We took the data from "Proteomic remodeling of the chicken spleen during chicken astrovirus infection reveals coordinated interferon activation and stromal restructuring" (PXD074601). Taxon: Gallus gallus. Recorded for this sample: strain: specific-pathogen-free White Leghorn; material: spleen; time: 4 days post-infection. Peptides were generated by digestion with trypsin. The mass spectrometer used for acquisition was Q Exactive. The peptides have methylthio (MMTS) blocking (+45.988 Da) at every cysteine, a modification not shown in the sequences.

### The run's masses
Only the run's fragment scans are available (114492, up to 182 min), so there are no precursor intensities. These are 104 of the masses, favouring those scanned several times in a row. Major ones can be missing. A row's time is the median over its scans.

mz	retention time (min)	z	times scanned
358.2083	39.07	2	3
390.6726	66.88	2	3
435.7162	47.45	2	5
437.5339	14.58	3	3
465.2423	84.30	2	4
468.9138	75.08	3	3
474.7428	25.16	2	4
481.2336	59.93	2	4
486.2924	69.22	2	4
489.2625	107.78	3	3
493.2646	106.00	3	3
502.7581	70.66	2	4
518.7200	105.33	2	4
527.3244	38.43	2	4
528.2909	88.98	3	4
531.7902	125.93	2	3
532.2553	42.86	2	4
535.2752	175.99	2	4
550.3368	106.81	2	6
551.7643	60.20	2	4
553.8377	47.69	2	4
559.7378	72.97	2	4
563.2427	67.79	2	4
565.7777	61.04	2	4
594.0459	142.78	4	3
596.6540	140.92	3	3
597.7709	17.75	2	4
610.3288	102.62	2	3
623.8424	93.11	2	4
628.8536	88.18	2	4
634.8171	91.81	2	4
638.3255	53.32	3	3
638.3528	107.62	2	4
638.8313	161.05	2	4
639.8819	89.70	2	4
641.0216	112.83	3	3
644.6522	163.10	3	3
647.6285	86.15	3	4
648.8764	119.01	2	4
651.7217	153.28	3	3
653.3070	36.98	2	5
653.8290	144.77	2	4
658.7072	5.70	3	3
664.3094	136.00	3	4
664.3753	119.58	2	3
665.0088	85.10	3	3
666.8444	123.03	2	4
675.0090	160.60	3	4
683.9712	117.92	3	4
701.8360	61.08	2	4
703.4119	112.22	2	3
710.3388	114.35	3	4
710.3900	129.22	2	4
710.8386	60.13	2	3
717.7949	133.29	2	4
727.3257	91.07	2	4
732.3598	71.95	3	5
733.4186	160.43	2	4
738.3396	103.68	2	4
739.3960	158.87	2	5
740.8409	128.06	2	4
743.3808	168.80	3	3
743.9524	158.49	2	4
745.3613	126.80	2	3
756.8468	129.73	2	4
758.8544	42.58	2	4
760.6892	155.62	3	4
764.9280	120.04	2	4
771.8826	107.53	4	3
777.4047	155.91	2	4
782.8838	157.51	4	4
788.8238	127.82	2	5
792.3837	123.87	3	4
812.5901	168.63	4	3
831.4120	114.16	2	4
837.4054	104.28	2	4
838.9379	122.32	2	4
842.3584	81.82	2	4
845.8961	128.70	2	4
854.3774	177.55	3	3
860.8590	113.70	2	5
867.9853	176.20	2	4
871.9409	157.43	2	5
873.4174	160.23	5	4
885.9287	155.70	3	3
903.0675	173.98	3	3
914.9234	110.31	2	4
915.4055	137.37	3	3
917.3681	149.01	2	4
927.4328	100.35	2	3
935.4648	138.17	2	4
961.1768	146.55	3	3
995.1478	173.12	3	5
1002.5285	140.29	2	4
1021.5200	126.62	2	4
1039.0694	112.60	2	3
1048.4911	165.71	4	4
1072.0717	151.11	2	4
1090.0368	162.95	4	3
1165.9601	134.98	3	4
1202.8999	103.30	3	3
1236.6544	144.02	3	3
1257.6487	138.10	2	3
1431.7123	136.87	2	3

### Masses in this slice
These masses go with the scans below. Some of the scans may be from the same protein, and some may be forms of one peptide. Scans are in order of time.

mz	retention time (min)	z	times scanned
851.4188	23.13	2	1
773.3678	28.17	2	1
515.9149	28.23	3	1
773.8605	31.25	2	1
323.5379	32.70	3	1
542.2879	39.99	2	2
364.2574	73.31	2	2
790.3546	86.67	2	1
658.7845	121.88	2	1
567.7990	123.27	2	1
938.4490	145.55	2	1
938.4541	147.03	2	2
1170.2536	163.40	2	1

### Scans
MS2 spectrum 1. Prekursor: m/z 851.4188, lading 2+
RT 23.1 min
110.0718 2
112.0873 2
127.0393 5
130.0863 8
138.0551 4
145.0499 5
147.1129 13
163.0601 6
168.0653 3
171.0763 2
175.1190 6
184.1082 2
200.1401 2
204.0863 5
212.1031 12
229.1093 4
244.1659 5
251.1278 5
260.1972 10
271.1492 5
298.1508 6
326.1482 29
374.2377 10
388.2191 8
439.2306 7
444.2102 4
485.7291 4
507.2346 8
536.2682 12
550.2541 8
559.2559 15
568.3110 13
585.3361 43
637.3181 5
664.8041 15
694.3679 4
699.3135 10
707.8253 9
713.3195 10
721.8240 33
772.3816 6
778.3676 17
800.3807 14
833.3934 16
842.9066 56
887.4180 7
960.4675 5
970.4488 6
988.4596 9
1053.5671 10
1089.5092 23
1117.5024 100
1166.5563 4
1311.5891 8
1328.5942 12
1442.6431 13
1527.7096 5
What each peak is:
- imm. H, 110.0718
- imm. R-NH3, 112.0873
- y1-NH3, 130.0863
- y1, 147.1129
- PN-CO internal, 184.1082
- PN internal, 212.1031
- y2, 260.1972
- b2, 271.1492
- PNN internal, 326.1482
- y3, 374.2377
- PNNL internal, 439.2306
- b7(2+), 444.2102
- b8-H2O(2+), 485.7291
- b4, 536.2682
- b9-H2O(2+), 550.2541
- b9(2+), 559.2559
- y5-NH3, 568.3110
- y5, 585.3361
- b5, 637.3181
- b11(2+), 664.8041
- b12(2+), 721.8240
- a6, 772.3816
- b13(2+), 778.3676
- b6, 800.3807
- precursor-NH3(2+), 842.9066
- b7, 887.4180
- a8, 960.4675
- b8-H2O, 970.4488
- b8, 988.4596
- a9, 1089.5092
- b9, 1117.5024
- b11, 1328.5942
- b12, 1442.6431
- y13-H2O, 1527.7096
Candidates: {"RNHQTYSTEPNNLK": 0.99}
Protein: Large ribosomal subunit protein eL28 (RCJMB04_34p20, Q5F346)

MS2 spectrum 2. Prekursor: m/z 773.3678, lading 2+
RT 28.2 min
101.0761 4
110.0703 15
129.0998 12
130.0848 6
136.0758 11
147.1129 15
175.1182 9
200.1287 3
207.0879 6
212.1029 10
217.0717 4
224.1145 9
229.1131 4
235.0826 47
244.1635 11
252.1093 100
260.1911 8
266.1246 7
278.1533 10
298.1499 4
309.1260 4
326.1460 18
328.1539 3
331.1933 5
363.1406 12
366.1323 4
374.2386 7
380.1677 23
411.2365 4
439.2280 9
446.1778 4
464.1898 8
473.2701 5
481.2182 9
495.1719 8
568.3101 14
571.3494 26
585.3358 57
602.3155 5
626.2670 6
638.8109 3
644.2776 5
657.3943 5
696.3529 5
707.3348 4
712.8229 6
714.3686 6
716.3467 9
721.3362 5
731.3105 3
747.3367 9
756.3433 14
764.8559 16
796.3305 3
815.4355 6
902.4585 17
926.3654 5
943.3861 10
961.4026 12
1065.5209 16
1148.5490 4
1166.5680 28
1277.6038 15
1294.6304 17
Against scan 1, this peptide measures about 156.10 Da lighter. Recurring here: that scan's y1, y3 and y5. Moved by the same mass: that scan's b4 to 380.1677 (b3 here), b5 to 481.2182 (b4 here), b6 to 644.2776 (b5 here), b7 to 731.3105 (b6 here), b9 to 961.4026 (b8 here).
What each peak is:
- imm. H, 110.0703
- y1-NH3, 130.0848
- imm. Y, 136.0758
- y1, 147.1129
- PN internal, 212.1029
- a2, 224.1145
- b2-NH3, 235.0826
- b2, 252.1093
- HQ internal, 266.1246
- PNN internal, 326.1460
- b3-NH3, 363.1406
- y3, 374.2386
- b3, 380.1677
- PNNL internal, 439.2280
- b4-NH3, 464.1898
- b4, 481.2182
- y5-NH3, 568.3101
- y5, 585.3358
- b5-H2O, 626.2670
- y11-H2O(2+), 638.8109
- b5, 644.2776
- y12-H2O(2+), 707.3348
- y12(2+), 716.3467
- b6, 731.3105
- precursor-NH3(2+), 764.8559
- y8, 902.4585
- b8-H2O, 943.3861
- b8, 961.4026
- y9, 1065.5209
- y10-H2O, 1148.5490
- y10, 1166.5680
- y11-NH3, 1277.6038
- y11, 1294.6304
Candidates: {"NHQTYSTEPNNLK": 0.99}
Protein: Large ribosomal subunit protein eL28 (RCJMB04_34p20, Q5F346)

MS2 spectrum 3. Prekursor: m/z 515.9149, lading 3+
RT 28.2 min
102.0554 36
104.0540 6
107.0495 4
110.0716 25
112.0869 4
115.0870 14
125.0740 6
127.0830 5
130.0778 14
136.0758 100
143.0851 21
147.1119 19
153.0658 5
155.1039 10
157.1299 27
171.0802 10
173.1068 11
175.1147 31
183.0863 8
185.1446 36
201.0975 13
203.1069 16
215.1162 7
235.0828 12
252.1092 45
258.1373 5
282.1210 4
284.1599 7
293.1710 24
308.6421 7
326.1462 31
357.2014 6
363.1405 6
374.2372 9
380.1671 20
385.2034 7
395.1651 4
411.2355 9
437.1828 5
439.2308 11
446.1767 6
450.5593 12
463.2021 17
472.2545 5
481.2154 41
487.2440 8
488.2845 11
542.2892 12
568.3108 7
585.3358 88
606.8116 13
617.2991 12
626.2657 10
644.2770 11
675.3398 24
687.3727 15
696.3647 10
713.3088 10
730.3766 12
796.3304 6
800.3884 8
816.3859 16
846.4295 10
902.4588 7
The same neutral mass as scan 2, in a different charge state and at about the same time. Recurring here: that scan's b2, b3, b4, b5, y1, y3, y5 and y8.
What each peak is:
- imm. E, 102.0554
- imm. H, 110.0716
- imm. Y, 136.0758
- y1, 147.1119
- b2-NH3, 235.0828
- b2, 252.1092
- y5(2+), 293.1710
- PNN internal, 326.1462
- b3-NH3, 363.1405
- y3, 374.2372
- b3, 380.1671
- PNNL internal, 439.2308
- b4-H2O, 463.2021
- b4, 481.2154
- y4, 488.2845
- y5-NH3, 568.3108
- y5, 585.3358
- b5-H2O, 626.2657
- b5, 644.2770
- y6-H2O, 696.3647
- y8, 902.4588
Candidates: {"NHQTYSTEPNNLK": 0.99}
Protein: Large ribosomal subunit protein eL28 (RCJMB04_34p20, Q5F346)

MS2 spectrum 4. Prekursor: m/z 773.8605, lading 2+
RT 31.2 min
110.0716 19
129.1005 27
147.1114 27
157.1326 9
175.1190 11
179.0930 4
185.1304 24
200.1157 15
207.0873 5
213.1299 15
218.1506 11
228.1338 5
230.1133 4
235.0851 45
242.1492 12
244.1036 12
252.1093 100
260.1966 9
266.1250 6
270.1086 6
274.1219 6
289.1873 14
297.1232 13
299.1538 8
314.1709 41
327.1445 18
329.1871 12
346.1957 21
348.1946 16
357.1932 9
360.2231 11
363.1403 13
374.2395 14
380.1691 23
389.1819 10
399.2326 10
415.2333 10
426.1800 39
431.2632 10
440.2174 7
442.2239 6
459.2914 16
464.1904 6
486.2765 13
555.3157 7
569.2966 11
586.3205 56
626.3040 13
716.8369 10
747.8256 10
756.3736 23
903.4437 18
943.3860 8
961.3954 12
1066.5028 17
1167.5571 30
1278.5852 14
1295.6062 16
Compared with scan 3, this peptide measures about 0.98 Da heavier. Recurring here: that scan's b2, b3, y1 and y3. Moved by the same mass: that scan's y5 to 586.3205, y8 to 903.4437.
What each peak is:
- imm. H, 110.0716
- y1-H2O, 129.1005
- y1, 147.1114
- NL internal, 228.1338
- QT internal, 230.1133
- b2-NH3, 235.0851
- b2, 252.1093
- y2, 260.1966
- HQ internal, 266.1250
- b3-NH3, 363.1403
- y3, 374.2395
- b3, 380.1691
- b4-NH3, 464.1904
- y5-NH3, 569.2966
- y5, 586.3205
- y12(2+), 716.8369
- y8, 903.4437
- b8-H2O, 943.3860
- b8, 961.3954
- y9, 1066.5028
- y10, 1167.5571
- y11-NH3, 1278.5852
- y11, 1295.6062
Candidates: {"NHQTYSTEPN(+0.98)NLK": 0.95}
Protein: Large ribosomal subunit protein eL28 (RCJMB04_34p20, Q5F346)

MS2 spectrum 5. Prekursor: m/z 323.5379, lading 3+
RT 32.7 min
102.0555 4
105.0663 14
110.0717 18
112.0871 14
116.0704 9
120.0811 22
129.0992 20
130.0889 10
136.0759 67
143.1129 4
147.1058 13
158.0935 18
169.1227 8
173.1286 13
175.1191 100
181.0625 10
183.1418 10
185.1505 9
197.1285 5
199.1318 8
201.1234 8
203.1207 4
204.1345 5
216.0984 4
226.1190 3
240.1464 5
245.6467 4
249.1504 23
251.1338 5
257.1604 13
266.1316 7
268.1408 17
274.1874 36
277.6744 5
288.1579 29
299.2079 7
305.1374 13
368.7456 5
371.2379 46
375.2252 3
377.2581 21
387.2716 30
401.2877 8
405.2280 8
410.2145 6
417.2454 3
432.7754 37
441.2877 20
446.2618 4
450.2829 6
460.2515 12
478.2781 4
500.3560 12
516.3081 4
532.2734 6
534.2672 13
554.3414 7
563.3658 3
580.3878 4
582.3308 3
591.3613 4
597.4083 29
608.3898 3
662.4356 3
What each peak is:
- imm. R-NH3, 112.0871
- y1-NH3, 158.0935
- y1, 175.1191
- b2, 216.0984
- y2-NH3, 257.1604
- y2, 274.1874
- y5(2+), 299.2079
- y6-NH3(2+), 368.7456
- y6(2+), 377.2581
- y3, 387.2716
- y7-NH3(2+), 432.7754
- y7(2+), 441.2877
- y4, 500.3560
- a5, 554.3414
- y5-NH3, 580.3878
- b5, 582.3308
- y5, 597.4083
Candidates: {"SQRPLLVR": 0.99}
Protein: Large ribosomal subunit protein eL28 (RCJMB04_34p20, Q5F346)

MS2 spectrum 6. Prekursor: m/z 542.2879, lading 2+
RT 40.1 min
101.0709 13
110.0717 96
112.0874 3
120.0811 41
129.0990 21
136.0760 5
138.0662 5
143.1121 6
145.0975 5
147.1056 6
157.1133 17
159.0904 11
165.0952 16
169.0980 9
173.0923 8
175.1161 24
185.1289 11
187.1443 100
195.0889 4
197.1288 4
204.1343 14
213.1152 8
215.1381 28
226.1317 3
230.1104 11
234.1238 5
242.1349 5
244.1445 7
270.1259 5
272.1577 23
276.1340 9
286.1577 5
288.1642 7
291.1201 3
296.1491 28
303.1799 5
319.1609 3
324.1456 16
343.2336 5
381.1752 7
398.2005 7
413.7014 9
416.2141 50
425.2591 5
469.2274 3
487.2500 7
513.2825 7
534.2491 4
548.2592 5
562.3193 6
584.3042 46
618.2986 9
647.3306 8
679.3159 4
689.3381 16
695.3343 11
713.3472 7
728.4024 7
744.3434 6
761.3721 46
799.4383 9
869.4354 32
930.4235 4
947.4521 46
What each peak is:
- a2, 187.1443
- b2-H2O, 197.1288
- y2, 204.1343
- b2, 215.1381
- b3, 272.1577
- y3, 319.1609
- PAPD internal, 381.1752
- y4-H2O, 398.2005
- y4, 416.2141
- y5, 487.2500
- y6, 584.3042
- y7-H2O, 695.3343
- y7, 713.3472
- y9, 869.4354
Candidates: {"TLGVEPAPDGK": 0.99}
Protein: Large ribosomal subunit protein eL28 (RCJMB04_34p20, Q5F346)

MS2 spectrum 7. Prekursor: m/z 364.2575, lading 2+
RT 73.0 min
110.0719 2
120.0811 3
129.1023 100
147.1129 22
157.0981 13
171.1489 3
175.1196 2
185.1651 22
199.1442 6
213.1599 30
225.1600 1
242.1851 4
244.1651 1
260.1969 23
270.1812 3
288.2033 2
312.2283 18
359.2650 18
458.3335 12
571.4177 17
What each peak is:
- a2, 129.1023
- y1, 147.1129
- b2, 157.0981
- VV-CO internal, 171.1489
- VL-CO internal, 185.1651
- VV internal, 199.1442
- VL internal, 213.1599
- a3, 242.1851
- y2, 260.1969
- b3, 270.1812
- VLV internal, 312.2283
- y3, 359.2650
- y4, 458.3335
- y5, 571.4177
Candidates: {"GVLVVLK": 0.99}
Protein: Large ribosomal subunit protein eL28 (RCJMB04_34p20, Q5F346)

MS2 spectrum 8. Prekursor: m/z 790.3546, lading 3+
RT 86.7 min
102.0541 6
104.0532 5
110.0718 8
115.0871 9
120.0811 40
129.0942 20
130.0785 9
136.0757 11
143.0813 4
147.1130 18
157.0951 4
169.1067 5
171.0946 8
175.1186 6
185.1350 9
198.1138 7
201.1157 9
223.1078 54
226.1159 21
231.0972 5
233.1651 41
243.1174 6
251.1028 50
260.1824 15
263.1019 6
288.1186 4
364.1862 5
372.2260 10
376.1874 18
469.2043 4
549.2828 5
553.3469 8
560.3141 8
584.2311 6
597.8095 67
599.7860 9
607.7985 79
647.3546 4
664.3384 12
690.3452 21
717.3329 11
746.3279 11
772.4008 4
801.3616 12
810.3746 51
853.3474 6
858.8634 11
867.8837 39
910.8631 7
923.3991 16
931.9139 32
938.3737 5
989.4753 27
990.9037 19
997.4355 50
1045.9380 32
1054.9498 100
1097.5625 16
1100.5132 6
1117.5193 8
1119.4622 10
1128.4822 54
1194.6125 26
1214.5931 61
What each peak is:
- imm. E, 102.0541
- imm. M, 104.0532
- AA-CO internal, 115.0871
- imm. F, 120.0811
- AA internal, 143.0813
- y1, 147.1130
- a2, 233.1651
- FD internal, 263.1019
- b3, 376.1874
- y5, 560.3141
- y12(2+), 717.3329
- y13-H2O(2+), 801.3616
- y13(2+), 810.3746
- y14(2+), 867.8837
- y15-NH3(2+), 923.3991
- y15(2+), 931.9139
- y16(2+), 997.4355
- y17-H2O(2+), 1045.9380
- y17(2+), 1054.9498
- y18(2+), 1128.4822
Candidates: {"IFDMQDWTQEDERDRDAAK": 0.99}
Protein: Succinate--CoA ligase [ADP-forming] subunit beta, mitochondrial (SUCLA2, Q5F3B9)

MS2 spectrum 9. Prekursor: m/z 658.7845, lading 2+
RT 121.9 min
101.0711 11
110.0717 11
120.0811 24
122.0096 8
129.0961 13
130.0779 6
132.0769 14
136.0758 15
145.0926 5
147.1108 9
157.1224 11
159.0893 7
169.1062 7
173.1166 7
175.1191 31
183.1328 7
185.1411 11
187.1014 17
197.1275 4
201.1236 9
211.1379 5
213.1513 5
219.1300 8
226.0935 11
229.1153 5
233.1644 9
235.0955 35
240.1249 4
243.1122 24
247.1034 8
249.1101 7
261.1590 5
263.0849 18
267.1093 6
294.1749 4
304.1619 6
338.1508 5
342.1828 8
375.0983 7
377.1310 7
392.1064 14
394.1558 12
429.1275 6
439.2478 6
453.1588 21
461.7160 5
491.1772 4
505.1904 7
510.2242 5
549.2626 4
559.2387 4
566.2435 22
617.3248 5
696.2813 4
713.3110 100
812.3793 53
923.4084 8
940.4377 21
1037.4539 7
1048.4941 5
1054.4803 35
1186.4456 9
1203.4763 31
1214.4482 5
What each peak is:
- imm. Q, 101.0711
- imm. F, 120.0811
- y1, 175.1191
- FI-CO internal, 233.1644
- a2, 235.0955
- FI internal, 261.1590
- b2, 263.0849
- y2, 304.1619
- b3, 377.1310
- CNQ internal, 392.1064
- y3, 453.1588
- y7-H2O(2+), 461.7160
- CNQV internal, 491.1772
- b4, 505.1904
- y4, 566.2435
- y5-NH3, 696.2813
- y5, 713.3110
- y6, 812.3793
- y7-NH3, 923.4084
- y7, 940.4377
- y8-NH3, 1037.4539
- y8, 1054.4803
- y9-NH3, 1186.4456
- y9, 1203.4763
Candidates: {"ICNQVFICER": 0.99}
Protein: Succinate--CoA ligase [ADP-forming] subunit beta, mitochondrial (SUCLA2, Q5F3B9)

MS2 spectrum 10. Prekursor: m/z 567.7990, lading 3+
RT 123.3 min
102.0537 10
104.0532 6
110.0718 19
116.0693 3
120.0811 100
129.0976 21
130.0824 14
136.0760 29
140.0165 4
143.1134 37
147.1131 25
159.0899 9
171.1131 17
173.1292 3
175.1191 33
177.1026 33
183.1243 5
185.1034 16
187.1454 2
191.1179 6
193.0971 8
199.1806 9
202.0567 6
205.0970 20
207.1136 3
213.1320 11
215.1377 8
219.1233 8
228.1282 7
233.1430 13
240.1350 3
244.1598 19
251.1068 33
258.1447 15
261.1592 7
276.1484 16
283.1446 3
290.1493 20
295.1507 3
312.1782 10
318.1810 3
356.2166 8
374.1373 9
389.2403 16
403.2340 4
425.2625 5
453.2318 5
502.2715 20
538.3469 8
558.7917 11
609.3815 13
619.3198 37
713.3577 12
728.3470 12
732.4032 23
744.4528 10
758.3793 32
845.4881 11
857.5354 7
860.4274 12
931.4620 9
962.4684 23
What each peak is: no assignments
Candidates: none found
Several fragments fit a peptide of similar m/z: AAFILPEFAR (2+, m/z 567.82): y1 175.1191, b3 290.1493, b4 403.2340, y5 619.3198, y6 732.4032, y7 845.4881

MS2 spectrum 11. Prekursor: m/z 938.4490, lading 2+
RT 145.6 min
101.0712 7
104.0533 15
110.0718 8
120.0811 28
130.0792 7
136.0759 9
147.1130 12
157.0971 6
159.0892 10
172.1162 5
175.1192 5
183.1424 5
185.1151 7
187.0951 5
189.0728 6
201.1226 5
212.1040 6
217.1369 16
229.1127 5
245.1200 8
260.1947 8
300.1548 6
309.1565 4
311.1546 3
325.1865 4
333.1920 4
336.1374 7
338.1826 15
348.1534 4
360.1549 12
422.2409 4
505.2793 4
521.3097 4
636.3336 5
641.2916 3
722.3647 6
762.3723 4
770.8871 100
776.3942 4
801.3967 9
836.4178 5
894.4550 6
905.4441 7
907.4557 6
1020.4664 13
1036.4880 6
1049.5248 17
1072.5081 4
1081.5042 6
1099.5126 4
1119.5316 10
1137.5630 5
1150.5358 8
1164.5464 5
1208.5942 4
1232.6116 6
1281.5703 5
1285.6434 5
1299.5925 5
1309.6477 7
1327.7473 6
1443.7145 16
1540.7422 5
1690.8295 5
What each peak is:
- imm. M, 104.0533
- imm. F, 120.0811
- y1, 147.1130
- b2, 189.0728
- PN internal, 212.1040
- y2, 260.1947
- PPN internal, 309.1565
- PNL internal, 325.1865
- b3, 336.1374
- PPNL internal, 422.2409
- y4, 505.2793
- PPNLV internal, 521.3097
- PPNLVD internal, 636.3336
- y13(2+), 722.3647
- y14-NH3(2+), 762.3723
- y14(2+), 770.8871
- y7, 776.3942
- y8, 905.4441
- y9, 1020.4664
- y10, 1119.5316
- y11, 1232.6116
- y13, 1443.7145
- y14, 1540.7422
Candidates: {"MGFPPNLVDEAAENMIK": 0.99}
Protein: Succinate--CoA ligase [ADP-forming] subunit beta, mitochondrial (SUCLA2, Q5F3B9)

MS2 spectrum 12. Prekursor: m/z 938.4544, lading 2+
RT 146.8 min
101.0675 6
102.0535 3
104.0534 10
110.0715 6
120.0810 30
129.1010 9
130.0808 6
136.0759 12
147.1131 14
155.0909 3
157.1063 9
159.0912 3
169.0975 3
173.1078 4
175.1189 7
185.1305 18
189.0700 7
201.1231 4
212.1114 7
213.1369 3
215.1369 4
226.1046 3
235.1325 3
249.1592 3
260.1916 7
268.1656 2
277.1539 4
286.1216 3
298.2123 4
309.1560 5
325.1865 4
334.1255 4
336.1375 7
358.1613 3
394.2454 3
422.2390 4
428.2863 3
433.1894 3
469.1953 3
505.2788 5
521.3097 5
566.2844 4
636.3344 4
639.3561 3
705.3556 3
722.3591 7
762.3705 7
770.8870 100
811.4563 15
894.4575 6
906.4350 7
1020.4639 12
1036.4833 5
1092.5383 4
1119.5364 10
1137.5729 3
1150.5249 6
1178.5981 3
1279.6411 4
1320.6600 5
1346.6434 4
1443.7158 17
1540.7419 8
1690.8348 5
Same precursor as scan 11. Shared peaks include scan 11's y1, y4, y9, y10, y13, y13(2+), y14 and y14(2+).
What each peak is:
- imm. E, 102.0535
- imm. M, 104.0534
- imm. F, 120.0810
- y1-H2O, 129.1010
- y1, 147.1131
- b2, 189.0700
- PPN internal, 309.1560
- PNL internal, 325.1865
- b3, 336.1375
- PPNL internal, 422.2390
- b4, 433.1894
- y4, 505.2788
- PPNLV internal, 521.3097
- PPNLVD internal, 636.3344
- y6, 705.3556
- y13(2+), 722.3591
- y14-NH3(2+), 762.3705
- y14(2+), 770.8870
- y9, 1020.4639
- y10, 1119.5364
- y12, 1346.6434
- y13, 1443.7158
- y14, 1540.7419
Candidates: {"MGFPPNLVDEAAENMIK": 0.99}
Protein: Succinate--CoA ligase [ADP-forming] subunit beta, mitochondrial (SUCLA2, Q5F3B9)

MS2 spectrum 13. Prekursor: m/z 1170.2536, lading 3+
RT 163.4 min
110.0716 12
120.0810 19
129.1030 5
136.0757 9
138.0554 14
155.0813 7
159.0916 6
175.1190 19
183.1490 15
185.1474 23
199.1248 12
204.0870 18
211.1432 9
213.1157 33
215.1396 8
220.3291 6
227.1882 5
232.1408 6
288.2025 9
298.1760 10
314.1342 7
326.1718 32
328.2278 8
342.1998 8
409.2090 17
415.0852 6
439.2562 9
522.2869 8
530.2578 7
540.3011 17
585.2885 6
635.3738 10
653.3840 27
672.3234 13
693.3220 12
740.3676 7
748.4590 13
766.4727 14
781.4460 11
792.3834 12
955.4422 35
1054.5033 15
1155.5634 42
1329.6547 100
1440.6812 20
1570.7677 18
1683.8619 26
What each peak is: no assignments
Candidates: none found

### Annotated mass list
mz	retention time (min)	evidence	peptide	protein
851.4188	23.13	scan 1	RNHQTYSTEPNNLK	Large ribosomal subunit protein eL28 (Q5F346)
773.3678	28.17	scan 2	NHQTYSTEPNNLK	Large ribosomal subunit protein eL28 (Q5F346)
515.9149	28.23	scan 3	NHQTYSTEPNNLK	Large ribosomal subunit protein eL28 (Q5F346)
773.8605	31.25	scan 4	NHQTYSTEPN(+0.98)NLK	Large ribosomal subunit protein eL28 (Q5F346)
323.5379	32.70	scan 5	SQRPLLVR	Large ribosomal subunit protein eL28 (Q5F346)
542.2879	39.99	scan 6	TLGVEPAPDGK	Large ribosomal subunit protein eL28 (Q5F346)
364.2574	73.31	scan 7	GVLVVLK	Large ribosomal subunit protein eL28 (Q5F346)
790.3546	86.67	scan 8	IFDMQDWTQEDERDRDAAK	SUCLA2
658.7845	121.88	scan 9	ICNQVFICER	SUCLA2
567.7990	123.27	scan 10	unknown	-
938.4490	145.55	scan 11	MGFPPNLVDEAAENMIK	SUCLA2
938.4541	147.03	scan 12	MGFPPNLVDEAAENMIK	SUCLA2
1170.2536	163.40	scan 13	unknown	-

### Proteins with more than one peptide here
- Scans 1, 2, 3, 4, 5, 6 and 7: 5 peptides of Large ribosomal subunit protein eL28 (RCJMB04_34p20, Q5F346). These scans cover residues 20-33, 48-65 and 120-127 of its 138 residues.
- Scans 8, 9, 11 and 12: 3 peptides of Succinate--CoA ligase [ADP-forming] subunit beta, mitochondrial (SUCLA2, Q5F3B9). These scans cover residues 151-160, 226-242 and 288-306 of its 463 residues.